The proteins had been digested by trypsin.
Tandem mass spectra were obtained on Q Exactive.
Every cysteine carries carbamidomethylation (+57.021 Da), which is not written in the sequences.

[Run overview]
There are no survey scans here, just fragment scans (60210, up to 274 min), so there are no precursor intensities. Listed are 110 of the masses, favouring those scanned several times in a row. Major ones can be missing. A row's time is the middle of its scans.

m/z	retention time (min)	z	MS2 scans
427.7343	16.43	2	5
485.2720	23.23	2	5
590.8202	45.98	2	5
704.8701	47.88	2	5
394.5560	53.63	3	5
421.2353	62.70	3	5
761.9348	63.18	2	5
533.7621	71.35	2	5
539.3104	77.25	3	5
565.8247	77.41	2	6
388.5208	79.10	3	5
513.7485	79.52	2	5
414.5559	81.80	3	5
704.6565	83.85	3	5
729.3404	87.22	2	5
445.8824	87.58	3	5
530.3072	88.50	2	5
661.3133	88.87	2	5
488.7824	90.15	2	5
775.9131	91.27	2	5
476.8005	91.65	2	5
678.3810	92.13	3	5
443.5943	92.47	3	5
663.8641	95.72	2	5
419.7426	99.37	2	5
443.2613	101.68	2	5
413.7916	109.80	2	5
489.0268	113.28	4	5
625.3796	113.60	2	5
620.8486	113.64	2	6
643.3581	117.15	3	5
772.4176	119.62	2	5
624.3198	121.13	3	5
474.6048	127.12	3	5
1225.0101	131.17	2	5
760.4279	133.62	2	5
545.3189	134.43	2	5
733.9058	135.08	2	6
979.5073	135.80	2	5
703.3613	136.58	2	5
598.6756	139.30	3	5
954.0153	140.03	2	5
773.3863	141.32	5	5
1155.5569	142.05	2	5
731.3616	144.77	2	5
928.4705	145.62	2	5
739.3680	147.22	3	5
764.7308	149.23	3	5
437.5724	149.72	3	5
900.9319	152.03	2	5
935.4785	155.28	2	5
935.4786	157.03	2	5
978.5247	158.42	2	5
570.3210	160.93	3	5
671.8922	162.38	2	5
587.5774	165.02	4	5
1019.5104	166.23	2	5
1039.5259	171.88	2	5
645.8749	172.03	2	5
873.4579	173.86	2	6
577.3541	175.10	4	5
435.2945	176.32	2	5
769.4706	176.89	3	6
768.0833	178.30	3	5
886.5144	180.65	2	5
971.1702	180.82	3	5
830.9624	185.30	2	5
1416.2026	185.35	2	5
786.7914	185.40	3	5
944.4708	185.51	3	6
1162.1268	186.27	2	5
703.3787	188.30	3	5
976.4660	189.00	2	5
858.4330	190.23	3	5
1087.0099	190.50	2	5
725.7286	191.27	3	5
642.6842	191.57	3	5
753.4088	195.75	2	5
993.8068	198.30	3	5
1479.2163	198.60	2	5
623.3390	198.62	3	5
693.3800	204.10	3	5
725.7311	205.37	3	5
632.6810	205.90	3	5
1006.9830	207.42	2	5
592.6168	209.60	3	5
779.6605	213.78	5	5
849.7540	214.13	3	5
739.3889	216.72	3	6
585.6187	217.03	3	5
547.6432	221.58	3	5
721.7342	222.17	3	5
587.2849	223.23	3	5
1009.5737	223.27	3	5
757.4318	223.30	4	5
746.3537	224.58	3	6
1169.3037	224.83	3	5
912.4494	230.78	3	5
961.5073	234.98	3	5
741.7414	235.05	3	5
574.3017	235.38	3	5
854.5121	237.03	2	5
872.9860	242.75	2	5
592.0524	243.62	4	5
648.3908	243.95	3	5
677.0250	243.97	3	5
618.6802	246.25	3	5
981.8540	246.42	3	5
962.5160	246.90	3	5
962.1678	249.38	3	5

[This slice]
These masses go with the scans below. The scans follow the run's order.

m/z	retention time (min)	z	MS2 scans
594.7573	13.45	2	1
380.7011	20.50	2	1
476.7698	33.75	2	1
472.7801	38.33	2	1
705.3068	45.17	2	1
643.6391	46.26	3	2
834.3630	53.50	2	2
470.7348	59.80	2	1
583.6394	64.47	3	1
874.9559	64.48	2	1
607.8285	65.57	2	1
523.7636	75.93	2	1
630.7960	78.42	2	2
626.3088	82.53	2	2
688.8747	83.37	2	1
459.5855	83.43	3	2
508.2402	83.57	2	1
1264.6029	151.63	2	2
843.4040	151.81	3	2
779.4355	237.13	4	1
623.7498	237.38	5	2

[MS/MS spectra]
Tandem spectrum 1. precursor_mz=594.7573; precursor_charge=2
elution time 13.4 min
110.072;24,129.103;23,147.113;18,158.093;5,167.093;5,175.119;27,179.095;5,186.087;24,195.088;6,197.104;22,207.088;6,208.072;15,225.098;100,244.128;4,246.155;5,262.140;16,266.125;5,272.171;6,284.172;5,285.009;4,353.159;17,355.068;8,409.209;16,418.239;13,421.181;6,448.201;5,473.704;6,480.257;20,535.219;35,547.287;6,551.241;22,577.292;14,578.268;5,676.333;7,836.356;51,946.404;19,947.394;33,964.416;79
Marked peaks: no ion series assigned
Best candidate: not identified

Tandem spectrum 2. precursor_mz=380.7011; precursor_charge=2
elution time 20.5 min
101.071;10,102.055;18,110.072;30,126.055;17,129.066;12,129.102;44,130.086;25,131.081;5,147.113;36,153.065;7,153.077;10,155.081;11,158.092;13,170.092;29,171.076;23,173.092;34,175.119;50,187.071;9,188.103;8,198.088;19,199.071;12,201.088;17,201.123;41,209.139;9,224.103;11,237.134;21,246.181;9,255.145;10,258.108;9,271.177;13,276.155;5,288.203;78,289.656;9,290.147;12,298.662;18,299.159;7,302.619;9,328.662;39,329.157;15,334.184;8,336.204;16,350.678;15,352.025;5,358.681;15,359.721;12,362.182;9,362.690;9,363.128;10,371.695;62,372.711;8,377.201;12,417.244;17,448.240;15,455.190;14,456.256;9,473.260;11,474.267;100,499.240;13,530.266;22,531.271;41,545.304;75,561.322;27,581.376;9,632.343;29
Marked peaks:
175.119: y1 +R
288.203: y2 +L
417.244: y3 +E
474.267: y4 +G
545.304: y5 +A
158.092: y1-NH3
271.177: y2-NH3
456.256: y4-H2O
198.088: b2-H2O
199.071: b2-NH3
455.190: b5-H2O
101.071: a1
188.103: a2
371.695: precursor-H2O 2+
258.108: AGE internal
102.055: imm E
Best candidate: QSAGELR
Match probability: 0.98

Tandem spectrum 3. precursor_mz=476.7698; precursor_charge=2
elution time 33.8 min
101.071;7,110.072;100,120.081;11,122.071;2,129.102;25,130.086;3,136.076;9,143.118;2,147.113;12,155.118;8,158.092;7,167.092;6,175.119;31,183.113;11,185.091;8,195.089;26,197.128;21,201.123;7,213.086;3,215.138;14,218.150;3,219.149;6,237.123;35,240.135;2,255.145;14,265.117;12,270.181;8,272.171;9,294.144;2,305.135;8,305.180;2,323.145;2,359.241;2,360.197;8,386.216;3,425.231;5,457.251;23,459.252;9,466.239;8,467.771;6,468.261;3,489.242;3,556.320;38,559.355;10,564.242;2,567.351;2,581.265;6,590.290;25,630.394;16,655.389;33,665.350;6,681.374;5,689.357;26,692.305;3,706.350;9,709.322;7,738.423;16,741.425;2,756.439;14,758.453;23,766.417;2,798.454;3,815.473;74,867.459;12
Marked peaks:
175.119: y1 +R
359.241: y3 +AL
559.355: y5 +SL
630.394: y6 +A
758.453: y7 +Q
815.473: y8 +G
195.089: b2 +HG
323.145: b3 +Q
158.092: y1-NH3
741.425: y7-NH3
798.454: y8-NH3
305.135: b3-H2O
167.092: a2
468.261: precursor-NH3 2+
101.071: imm Q
110.072: imm H
Best candidate: HGQASLALR
Match probability: 0.99

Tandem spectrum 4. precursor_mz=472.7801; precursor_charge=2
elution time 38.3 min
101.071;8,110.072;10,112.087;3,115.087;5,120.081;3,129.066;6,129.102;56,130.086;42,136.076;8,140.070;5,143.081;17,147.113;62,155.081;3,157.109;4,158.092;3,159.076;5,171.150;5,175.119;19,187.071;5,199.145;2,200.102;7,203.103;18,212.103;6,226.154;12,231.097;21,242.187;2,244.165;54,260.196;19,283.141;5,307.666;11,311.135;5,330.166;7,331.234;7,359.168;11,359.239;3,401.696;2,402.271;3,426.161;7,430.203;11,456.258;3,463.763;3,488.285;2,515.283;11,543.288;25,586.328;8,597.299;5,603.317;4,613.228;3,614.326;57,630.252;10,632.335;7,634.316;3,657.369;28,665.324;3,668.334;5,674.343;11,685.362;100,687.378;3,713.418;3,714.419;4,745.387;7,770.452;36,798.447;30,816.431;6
Marked peaks:
147.113: y1 +K
260.196: y2 +L
331.234: y3 +A
402.271: y4 +A
359.168: b3 +RSD
430.203: b4 +A
543.288: b5 +I
614.326: b6 +A
307.666: b6 2+
685.362: b7 +A
798.447: b8 +L
129.102: y1-H2O
130.086: y1-NH3
242.187: y2-H2O
597.299: b6-NH3
668.334: b7-NH3
586.328: a6
657.369: a7
770.452: a8
115.087: AA-CO internal
143.081: AA internal
159.076: DA-CO internal
187.071: DA internal
112.087: imm R-NH3
Best candidate: RSDAIAALK
Match probability: 0.99

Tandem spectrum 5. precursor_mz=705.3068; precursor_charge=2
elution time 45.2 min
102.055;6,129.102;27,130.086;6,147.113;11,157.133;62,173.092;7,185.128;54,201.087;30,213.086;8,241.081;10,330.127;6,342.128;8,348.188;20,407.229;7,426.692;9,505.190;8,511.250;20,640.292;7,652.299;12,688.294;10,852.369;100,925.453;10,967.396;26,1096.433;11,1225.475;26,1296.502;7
Marked peaks:
147.113: y1 +K
348.188: y3 +SN
511.250: y4 +Y
640.292: y5 +E
852.369: y7 +PD
426.692: y7 2+
967.396: y8 +D
1096.433: y9 +E
1225.475: y10 +E
1296.502: y11 +A
185.128: b2 +LA
129.102: y1-H2O
130.086: y1-NH3
157.133: a2
173.092: AE-CO internal
201.087: AE internal
213.086: DP internal
330.127: AEE internal
342.128: EDP internal
505.190: PDEY internal
102.055: imm E
Best candidate: LAEEDPDEYSNK
Match probability: 0.99

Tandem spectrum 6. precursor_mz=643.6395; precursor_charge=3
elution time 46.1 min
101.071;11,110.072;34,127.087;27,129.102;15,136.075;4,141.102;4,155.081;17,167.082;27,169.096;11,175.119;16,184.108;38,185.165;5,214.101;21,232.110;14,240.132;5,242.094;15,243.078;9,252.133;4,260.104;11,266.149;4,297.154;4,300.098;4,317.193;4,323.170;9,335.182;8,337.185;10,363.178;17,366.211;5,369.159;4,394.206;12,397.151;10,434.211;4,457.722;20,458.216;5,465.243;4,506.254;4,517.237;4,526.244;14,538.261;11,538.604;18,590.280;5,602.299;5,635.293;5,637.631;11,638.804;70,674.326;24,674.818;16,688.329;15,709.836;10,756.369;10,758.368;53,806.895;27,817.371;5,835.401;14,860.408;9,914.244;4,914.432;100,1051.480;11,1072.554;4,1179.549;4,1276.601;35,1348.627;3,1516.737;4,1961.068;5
Marked peaks:
175.119: y1 +R
317.193: y3 +AA
688.329: y6 +NQQ(+0.98)
817.371: y7 +E
914.432: y8 +P
457.722: y8 2+
1051.480: y9 +H
526.244: y9 2+
1179.549: y11 +GA
590.280: y11 2+
1276.601: y12 +P
638.804: y12 2+
674.326: y13 2+ +A
709.836: y14 2+ +A
758.368: y15 2+ +P
806.895: y16 2+ +P
538.261: y16 3+
835.401: y17 2+ +G
260.104: b2 +QM
517.237: y9-H2O 2+
242.094: b2-H2O
243.078: b2-NH3
300.098: b3-NH3
397.151: b4-NH3
635.293: b7-H2O
860.408: b10-H2O
101.071: a1
232.110: a2
637.631: precursor-H2O 3+
127.087: GP-CO internal
141.102: PA-CO internal
155.081: GP internal
169.096: PA internal
240.132: PAA internal
252.133: GPP internal
266.149: PPA internal
297.154: AAPG internal
323.170: GPPA internal
337.185: PPAA internal
363.178: PGAH internal
394.206: PAAPG internal
465.243: PAAPGA internal
110.072: imm H
Best candidate: QMGPPAAPGAHPENQQ(+0.98)AAR
Match probability: 0.45
Could also be: QMGPPAAPGAHPENQ(+0.98)QAAR, 0.35; QMGPPAAPGAHPEN(+0.98)QQAAR, 0.20
The doubt is over which residue is modified.

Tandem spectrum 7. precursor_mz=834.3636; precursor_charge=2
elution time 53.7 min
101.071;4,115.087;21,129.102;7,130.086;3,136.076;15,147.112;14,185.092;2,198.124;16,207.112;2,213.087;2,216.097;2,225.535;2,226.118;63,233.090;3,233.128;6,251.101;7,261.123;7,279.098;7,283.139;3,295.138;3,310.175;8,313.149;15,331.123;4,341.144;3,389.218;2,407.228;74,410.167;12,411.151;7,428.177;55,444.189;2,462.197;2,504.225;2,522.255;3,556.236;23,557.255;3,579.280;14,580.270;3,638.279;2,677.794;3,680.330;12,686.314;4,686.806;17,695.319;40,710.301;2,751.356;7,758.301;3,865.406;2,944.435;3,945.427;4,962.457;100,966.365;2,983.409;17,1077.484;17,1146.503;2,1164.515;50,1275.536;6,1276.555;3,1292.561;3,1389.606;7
Marked peaks:
147.112: y1 +K
310.175: y2 +Y
407.228: y3 +P
522.255: y4 +D
579.280: y5 +G
680.330: y6 +T
751.356: y7 +A
865.406: y8 +N
962.457: y9 +P
1077.484: y10 +D
1164.515: y11 +S
1292.561: y12 +Q
695.319: y13 2+ +P
279.098: b2 +YD
129.102: y1-H2O
130.086: y1-NH3
389.218: y3-H2O
944.435: y9-H2O
945.427: y9-NH3
1146.503: y11-H2O
1275.536: y12-NH3
638.279: y12-NH3 2+
686.314: y13-H2O 2+
686.806: y13-NH3 2+
251.101: a2
185.092: DP-CO internal
198.124: PQ-CO internal
213.087: DP internal
216.097: QS internal
226.118: PQ internal
233.128: PY-CO internal
261.123: PY internal
283.139: PNA internal
295.138: PQS-H2O internal
313.149: PQS internal
331.123: QSD internal
341.144: DPQ internal
428.177: DPQS internal
556.236: PNATGD internal
101.071: imm Q
136.076: imm Y
Best candidate: YDPQSDPNATGDPYK
Match probability: 0.99

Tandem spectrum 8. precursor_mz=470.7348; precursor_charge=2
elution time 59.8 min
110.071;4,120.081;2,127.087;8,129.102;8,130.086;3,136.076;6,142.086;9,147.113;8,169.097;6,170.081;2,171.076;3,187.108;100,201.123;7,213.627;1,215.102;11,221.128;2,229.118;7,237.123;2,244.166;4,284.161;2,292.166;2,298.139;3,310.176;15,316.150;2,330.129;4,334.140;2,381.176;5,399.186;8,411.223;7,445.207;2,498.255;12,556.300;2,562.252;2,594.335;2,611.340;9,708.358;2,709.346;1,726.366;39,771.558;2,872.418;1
Marked peaks:
147.113: y1 +K
310.176: y2 +Y
411.223: y3 +T
498.255: y4 +S
611.340: y5 +L
726.366: y6 +D
215.102: b2 +DV
330.129: b3 +D
129.102: y1-H2O
130.086: y1-NH3
292.166: y2-H2O
708.358: y6-H2O
709.346: y6-NH3
187.108: a2
201.123: LS internal
229.118: DL internal
298.139: DLS-H2O internal
316.150: DLS internal
136.076: imm Y
Best candidate: DVDLSTYK
Match probability: 0.99

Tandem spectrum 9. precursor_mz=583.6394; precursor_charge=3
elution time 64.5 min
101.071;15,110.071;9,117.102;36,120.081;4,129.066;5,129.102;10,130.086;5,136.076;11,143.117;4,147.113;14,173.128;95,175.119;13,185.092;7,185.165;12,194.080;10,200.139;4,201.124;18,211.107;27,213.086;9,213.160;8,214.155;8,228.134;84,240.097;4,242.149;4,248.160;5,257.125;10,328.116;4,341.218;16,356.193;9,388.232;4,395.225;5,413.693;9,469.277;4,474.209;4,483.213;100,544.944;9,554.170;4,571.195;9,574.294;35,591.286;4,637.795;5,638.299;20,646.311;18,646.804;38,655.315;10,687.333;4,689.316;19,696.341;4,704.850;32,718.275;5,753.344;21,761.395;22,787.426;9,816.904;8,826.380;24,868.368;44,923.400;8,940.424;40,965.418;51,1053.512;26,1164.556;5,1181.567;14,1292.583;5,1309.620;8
Marked peaks:
175.119: y1 +R
388.232: y3 +VN
574.294: y5 +GE
689.316: y6 +D
826.380: y7 +H
413.693: y7 2+
940.424: y8 +N
1053.512: y9 +I
1181.567: y10 +Q
591.286: y10 2+
1309.620: y11 +Q
655.315: y11 2+
704.850: y12 2+ +V
761.395: y13 2+ +I
228.134: b2 +VQ
341.218: b3 +I
923.400: y8-NH3
646.311: y11-H2O 2+
646.804: y11-NH3 2+
696.341: y12-NH3 2+
816.904: y14-NH3 2+
211.107: b2-NH3
200.139: a2
185.165: IV-CO internal
213.160: IV internal
214.155: QI-CO internal
242.149: QI internal
257.125: QQ internal
356.193: VQQ internal
469.277: QIVQ internal
101.071: imm Q
110.071: imm H
Best candidate: VQIVQQINHDGEVNR
Match probability: 0.99

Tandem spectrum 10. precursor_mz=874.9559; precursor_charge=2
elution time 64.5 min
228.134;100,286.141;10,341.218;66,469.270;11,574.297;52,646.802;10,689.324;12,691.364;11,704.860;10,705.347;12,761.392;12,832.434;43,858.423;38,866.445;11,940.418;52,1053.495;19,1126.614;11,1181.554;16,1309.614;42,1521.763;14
Same neutral mass as scan 9, in a different charge state and at about the same time. Recurring here: that scan's y5, y6, y8, y9, y10, y11, y12 2+ and y13 2+.
Marked peaks:
574.297: y5
689.324: y6 +D
940.418: y8 +NH
1053.495: y9 +I
1181.554: y10 +Q
1309.614: y11 +Q
704.860: y12 2+ +V
1521.763: y13 +I
761.392: y13 2+
228.134: b2 +VQ
341.218: b3 +I
646.802: y11-NH3 2+
866.445: precursor-NH3 2+
286.141: GEV internal
Best candidate: VQIVQQINHDGEVNR
Match probability: 0.99

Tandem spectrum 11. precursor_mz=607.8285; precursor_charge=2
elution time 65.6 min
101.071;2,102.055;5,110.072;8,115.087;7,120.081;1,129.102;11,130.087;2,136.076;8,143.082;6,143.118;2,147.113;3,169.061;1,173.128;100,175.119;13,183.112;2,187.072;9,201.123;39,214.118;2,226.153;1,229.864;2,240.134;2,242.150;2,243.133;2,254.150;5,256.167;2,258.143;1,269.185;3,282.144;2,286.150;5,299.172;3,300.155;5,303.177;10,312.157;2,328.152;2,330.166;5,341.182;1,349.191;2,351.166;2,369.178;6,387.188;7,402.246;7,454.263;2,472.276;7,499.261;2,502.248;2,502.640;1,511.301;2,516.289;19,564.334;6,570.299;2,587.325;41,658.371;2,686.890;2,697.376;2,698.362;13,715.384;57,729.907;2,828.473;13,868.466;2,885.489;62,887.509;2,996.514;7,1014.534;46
Marked peaks:
175.119: y1 +R
303.177: y2 +Q
402.246: y3 +V
516.289: y4 +N
587.325: y5 +A
715.384: y6 +Q
828.473: y7 +L
885.489: y8 +G
1014.534: y9 +E
201.123: b2 +SL
330.166: b3 +E
387.188: b4 +G
286.150: y2-NH3
499.261: y4-NH3
570.299: y5-NH3
698.362: y6-NH3
868.466: y8-NH3
996.514: y9-H2O
183.112: b2-H2O
312.157: b3-H2O
369.178: b4-H2O
173.128: a2
169.061: EG-H2O internal
187.072: EG internal
214.118: NV internal
242.150: LQ internal
243.133: LE internal
282.144: LEG-H2O internal
299.172: GLQ internal
300.155: LEG internal
101.071: imm Q
102.055: imm E
Best candidate: SLEGLQANVQR
Match probability: 0.99

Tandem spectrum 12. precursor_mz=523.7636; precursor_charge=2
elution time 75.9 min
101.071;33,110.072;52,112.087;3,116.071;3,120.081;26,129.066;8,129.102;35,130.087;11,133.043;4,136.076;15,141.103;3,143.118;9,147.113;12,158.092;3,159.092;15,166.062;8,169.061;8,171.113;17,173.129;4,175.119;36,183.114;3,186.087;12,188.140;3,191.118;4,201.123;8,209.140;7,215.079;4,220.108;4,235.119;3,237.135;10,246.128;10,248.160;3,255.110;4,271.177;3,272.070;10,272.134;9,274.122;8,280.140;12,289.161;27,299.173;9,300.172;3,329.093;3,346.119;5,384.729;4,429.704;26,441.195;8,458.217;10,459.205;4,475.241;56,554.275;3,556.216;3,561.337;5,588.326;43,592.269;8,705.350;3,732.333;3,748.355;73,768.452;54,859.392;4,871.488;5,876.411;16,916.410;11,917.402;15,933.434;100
Marked peaks:
175.119: y1 +R
289.161: y2 +N
475.241: y3 +W
588.326: y4 +L
748.355: y5 +C
876.411: y6 +Q
933.434: y7 +G
171.113: b2 +IG
299.173: b3 +Q
459.205: b4 +C
158.092: y1-NH3
272.134: y2-NH3
458.217: y3-NH3
859.392: y6-NH3
916.410: y7-NH3
441.195: b4-H2O
554.275: b5-H2O
143.118: a2
271.177: a3
186.087: GQ internal
246.128: CL-CO internal
274.122: CL internal
300.172: LW internal
346.119: GQC internal
101.071: imm Q
112.087: imm R-NH3
133.043: imm C(cam)
159.092: imm W
Best candidate: IGQCLWNR
Match probability: 0.99

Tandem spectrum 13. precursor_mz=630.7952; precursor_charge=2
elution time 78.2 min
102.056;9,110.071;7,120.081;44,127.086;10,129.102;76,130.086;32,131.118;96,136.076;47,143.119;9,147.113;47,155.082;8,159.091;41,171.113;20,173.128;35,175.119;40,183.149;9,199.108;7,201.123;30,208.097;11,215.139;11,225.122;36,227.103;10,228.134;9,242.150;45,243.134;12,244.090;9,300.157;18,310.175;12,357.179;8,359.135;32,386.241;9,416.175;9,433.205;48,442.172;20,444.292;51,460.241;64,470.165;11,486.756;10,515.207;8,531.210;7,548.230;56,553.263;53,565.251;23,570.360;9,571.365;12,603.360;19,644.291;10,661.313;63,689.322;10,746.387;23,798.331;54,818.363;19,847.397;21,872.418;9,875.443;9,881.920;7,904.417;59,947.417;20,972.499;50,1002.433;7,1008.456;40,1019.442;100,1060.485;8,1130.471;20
Marked peaks:
147.113: y1 +K
433.205: y4 +NGD
548.230: y5 +D
661.313: y6 +L
847.397: y7 +W
904.417: y8 +G
1019.442: y9 +D
242.150: b2 +LQ
357.179: b3 +D
129.102: y1-H2O
130.086: y1-NH3
416.175: y4-NH3
531.210: y5-NH3
644.291: y6-NH3
1130.471: y10-NH3
565.251: y10-H2O 2+
225.122: b2-NH3
359.135: DGW internal
159.091: imm W
Best candidate: LQDGWLDNGDK
Match probability: 0.99

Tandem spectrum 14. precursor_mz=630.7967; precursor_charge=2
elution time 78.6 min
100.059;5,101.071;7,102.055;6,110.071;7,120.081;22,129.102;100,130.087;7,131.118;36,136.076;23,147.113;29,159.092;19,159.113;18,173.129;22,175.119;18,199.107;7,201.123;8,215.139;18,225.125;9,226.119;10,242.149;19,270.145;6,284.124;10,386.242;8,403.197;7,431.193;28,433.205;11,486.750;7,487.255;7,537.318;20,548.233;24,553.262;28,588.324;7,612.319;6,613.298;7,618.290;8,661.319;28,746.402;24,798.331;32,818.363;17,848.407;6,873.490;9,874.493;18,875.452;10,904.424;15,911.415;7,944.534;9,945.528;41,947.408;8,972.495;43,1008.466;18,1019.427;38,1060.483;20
The same precursor as scan 13 and at about the same time. Recurring here: scan 13's b2, y1, y4, y5, y6 and y8.
Marked peaks:
147.113: y1 +K
433.205: y4 +NGD
548.233: y5 +D
661.319: y6 +L
904.424: y8 +GW
242.149: b2 +LQ
129.102: y1-H2O
130.087: y1-NH3
225.125: b2-NH3
101.071: imm Q
159.092: imm W
Best candidate: LQDGWLDNGDK
Match probability: 0.99

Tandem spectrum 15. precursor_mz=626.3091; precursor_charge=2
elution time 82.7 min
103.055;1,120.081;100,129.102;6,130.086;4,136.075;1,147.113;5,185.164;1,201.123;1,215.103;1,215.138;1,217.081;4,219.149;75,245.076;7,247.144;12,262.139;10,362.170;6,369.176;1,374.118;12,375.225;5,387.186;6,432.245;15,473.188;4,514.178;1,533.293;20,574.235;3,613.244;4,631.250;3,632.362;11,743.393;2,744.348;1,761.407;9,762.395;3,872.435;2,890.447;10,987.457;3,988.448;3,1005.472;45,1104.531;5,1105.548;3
Marked peaks:
147.113: y1 +K
262.139: y2 +D
375.225: y3 +L
432.245: y4 +G
533.293: y5 +T
632.362: y6 +V
761.407: y7 +E
890.447: y8 +E
1005.472: y9 +D
247.144: b2 +FV
362.170: b3 +D
129.102: y1-H2O
130.086: y1-NH3
743.393: y7-H2O
872.435: y8-H2O
987.457: y9-H2O
988.448: y9-NH3
219.149: a2
201.123: VT internal
215.103: VD internal
217.081: DE-CO internal
245.076: DE internal
374.118: DEE internal
387.186: EVTG internal
473.188: VDEE internal
120.081: imm F
Best candidate: FVDEEVTGLDK
Match probability: 0.99

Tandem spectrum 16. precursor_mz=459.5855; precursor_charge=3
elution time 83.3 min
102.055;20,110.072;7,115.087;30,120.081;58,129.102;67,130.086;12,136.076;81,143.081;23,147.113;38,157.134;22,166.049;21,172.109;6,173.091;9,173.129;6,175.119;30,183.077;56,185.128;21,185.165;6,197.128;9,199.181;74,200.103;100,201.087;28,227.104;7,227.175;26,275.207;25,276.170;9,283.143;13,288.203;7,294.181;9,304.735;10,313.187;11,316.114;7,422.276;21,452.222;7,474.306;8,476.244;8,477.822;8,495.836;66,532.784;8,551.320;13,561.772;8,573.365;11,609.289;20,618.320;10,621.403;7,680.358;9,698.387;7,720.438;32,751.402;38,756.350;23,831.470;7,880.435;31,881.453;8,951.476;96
Marked peaks:
147.113: y1 +K
275.207: y2 +K
422.276: y3 +F
551.320: y4 +E
680.358: y5 +E
751.402: y6 +A
880.435: y7 +E
951.476: y8 +A
476.244: y8 2+
532.784: y9 2+ +L
200.103: b2 +AQ
313.187: b3 +I
129.102: y1-H2O
130.086: y1-NH3
183.077: b2-NH3
172.109: a2
157.134: LA-CO internal
173.091: AE-CO internal
185.128: LA internal
199.181: IL-CO internal
201.087: AE internal
227.175: IL internal
276.170: FK internal
102.055: imm E
120.081: imm F
Best candidate: AQILAEAEEFKK
Match probability: 0.99

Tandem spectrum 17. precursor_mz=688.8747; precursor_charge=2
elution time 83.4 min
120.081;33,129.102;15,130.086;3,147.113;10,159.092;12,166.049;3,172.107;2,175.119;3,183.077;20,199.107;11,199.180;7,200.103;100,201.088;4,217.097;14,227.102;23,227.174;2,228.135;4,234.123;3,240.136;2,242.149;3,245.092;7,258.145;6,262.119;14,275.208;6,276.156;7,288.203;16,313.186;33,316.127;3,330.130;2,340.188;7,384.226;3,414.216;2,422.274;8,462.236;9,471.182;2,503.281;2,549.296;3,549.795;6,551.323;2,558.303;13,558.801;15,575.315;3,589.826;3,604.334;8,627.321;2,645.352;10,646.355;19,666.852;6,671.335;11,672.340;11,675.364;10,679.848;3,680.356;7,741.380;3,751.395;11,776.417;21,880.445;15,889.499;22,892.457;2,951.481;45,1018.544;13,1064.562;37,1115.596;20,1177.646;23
The same neutral mass as scan 16, at another charge and at about the same time. The peaks in common include scan 16's y1, y2, y3, y4, y5, y6, y7 and y8.
Marked peaks:
147.113: y1 +K
275.208: y2 +K
422.274: y3 +F
551.323: y4 +E
680.356: y5 +E
751.395: y6 +A
880.445: y7 +E
951.481: y8 +A
1064.562: y9 +L
1177.646: y10 +I
200.103: b2 +AQ
313.186: b3 +I
129.102: y1-H2O
130.086: y1-NH3
183.077: b2-NH3
172.107: a2
199.180: IL-CO internal
201.088: AE internal
227.174: IL internal
242.149: QI internal
330.130: EAE internal
120.081: imm F
Best candidate: AQILAEAEEFKK
Match probability: 0.99

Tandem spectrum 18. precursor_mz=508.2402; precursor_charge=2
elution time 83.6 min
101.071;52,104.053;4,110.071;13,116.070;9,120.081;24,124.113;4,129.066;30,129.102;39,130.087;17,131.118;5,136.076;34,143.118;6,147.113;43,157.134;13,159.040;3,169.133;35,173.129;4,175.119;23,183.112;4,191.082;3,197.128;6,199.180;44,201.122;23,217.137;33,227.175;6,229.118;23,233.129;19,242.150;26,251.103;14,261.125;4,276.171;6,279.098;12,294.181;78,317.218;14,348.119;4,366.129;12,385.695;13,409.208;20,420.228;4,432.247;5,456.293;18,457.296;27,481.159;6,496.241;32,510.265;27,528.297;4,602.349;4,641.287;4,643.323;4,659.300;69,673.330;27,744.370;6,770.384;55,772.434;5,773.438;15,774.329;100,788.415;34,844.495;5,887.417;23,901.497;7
Marked peaks:
147.113: y1 +K
294.181: y2 +F
409.208: y3 +D
496.241: y4 +S
659.300: y5 +Y
774.329: y6 +D
887.417: y7 +L
129.066: b2 +GA
242.150: b3 +L
129.102: y1-H2O
130.087: y1-NH3
276.171: y2-H2O
641.287: y5-H2O
101.071: a2
201.122: LD-CO internal
229.118: LD internal
251.103: YS internal
279.098: DY internal
348.119: DYS-H2O internal
366.129: DYS internal
481.159: DYSD internal
120.081: imm F
136.076: imm Y
Best candidate: GALDYSDFK
Match probability: 0.99

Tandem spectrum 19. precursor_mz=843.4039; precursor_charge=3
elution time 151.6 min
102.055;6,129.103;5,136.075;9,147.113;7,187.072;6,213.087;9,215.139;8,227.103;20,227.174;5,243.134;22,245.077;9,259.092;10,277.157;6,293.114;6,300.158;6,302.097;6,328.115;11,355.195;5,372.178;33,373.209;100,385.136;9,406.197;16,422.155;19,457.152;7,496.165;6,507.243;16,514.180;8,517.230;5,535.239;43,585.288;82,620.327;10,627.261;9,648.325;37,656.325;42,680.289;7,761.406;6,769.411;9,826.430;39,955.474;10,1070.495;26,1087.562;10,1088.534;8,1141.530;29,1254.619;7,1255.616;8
Marked peaks:
147.113: y1 +K
373.209: y3 +PE
585.288: y5 +PD
656.325: y6 +A
769.411: y7 +L
826.430: y8 +G
955.474: y9 +E
1070.495: y10 +D
1141.530: y11 +A
1254.619: y12 +L
243.134: b2 +IE
372.178: b3 +E
535.239: b4 +Y
648.325: b5 +I
761.406: b6 +I
129.103: y1-H2O
355.195: y3-H2O
517.230: b4-H2O
215.139: a2
507.243: a4
620.327: a5
187.072: AD internal
213.087: PD internal
227.103: PE internal
227.174: II internal
245.077: DE internal
259.092: EE internal
277.157: YI internal
293.114: EY internal
300.158: LAD internal
302.097: DEG internal
328.115: PDD internal
385.136: GPDD internal
406.197: EYI internal
422.155: EEY internal
102.055: imm E
136.075: imm Y
1255.616: y12 iso1
Best candidate: IEEYIIGPDDELADEGLAPDPEK
Match probability: 0.99

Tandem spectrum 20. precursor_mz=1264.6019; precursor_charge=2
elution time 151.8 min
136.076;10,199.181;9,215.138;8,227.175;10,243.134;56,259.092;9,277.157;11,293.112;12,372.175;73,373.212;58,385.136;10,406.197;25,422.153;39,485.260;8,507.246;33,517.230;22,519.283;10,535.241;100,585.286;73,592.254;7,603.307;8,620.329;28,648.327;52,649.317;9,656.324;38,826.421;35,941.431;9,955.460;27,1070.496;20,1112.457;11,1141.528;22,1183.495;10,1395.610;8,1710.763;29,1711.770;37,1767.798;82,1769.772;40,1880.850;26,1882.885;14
The same neutral mass as scan 19, at another charge and at about the same time. Shared peaks include that scan's b5, y3, y5, y6, y8, y9, y10 and y11.
Marked peaks:
373.212: y3 +PEK
585.286: y5 +PD
656.324: y6 +A
826.421: y8 +GL
955.460: y9 +E
1070.496: y10 +D
1141.528: y11 +A
1710.763: y16
1767.798: y17 +G
1880.850: y18 +I
243.134: b2 +IE
372.175: b3 +E
535.241: b4 +Y
648.327: b5 +I
517.230: b4-H2O
215.138: a2
507.246: a4
620.329: a5
199.181: II-CO internal
227.175: II internal
259.092: EE internal
293.112: EY internal
385.136: GPDD internal
406.197: EYI internal
422.153: EEY internal
519.283: EYII internal
136.076: imm Y
1711.770: y16 iso1
Best candidate: IEEYIIGPDDELADEGLAPDPEK
Match probability: 0.99

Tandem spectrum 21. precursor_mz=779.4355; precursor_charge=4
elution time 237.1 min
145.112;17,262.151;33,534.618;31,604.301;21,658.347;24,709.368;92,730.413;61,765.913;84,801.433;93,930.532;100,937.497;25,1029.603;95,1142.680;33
Marked peaks:
262.151: y2 +SR
730.413: y6
930.532: y8 +SL
1029.603: y9 +V
1142.680: y10 +I
604.301: b12 2+
709.368: b14 2+ +PI
765.913: b15 2+ +L
801.433: b16 2+ +A
534.618: b16 3+
937.497: b19 2+ +ASN
658.347: b20 3+ +V
Best candidate: GGHAALPHHTIDPILAASNVIVSLQQLVSR
Match probability: 0.90

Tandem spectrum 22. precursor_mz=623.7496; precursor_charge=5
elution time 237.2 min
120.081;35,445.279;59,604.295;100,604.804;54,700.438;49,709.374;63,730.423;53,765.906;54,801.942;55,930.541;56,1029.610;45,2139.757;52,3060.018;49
The same neutral mass as scan 21, in a different charge state and at about the same time. Recurring here: that scan's b14 2+, y6, y8 and y9.
Marked peaks:
730.423: y6
930.541: y8 +SL
1029.610: y9 +V
709.374: b14 2+
Best candidate: GGHAALPHHTIDPILAASNVIVSLQQLVSR
Match probability: 0.60
Could also be: anything else, 0.40

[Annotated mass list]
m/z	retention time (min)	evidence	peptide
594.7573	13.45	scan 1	not assigned
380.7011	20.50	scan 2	QSAGELR
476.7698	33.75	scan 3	HGQASLALR
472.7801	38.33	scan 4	RSDAIAALK
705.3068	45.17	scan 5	LAEEDPDEYSNK
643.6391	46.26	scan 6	QMGPPAAPGAHPENQQ(+0.98)AAR (site uncertain)
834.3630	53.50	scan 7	YDPQSDPNATGDPYK
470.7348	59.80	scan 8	DVDLSTYK
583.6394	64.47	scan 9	VQIVQQINHDGEVNR
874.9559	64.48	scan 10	VQIVQQINHDGEVNR
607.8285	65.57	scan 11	SLEGLQANVQR
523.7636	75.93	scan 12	IGQCLWNR
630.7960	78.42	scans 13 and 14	LQDGWLDNGDK
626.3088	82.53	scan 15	FVDEEVTGLDK
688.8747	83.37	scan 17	AQILAEAEEFKK
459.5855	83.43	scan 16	AQILAEAEEFKK
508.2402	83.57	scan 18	GALDYSDFK
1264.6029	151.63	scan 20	IEEYIIGPDDELADEGLAPDPEK
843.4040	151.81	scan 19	IEEYIIGPDDELADEGLAPDPEK
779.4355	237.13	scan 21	GGHAALPHHTIDPILAASNVIVSLQQLVSR
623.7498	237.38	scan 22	GGHAALPHHTIDPILAASNVIVSLQQLVSR (uncertain)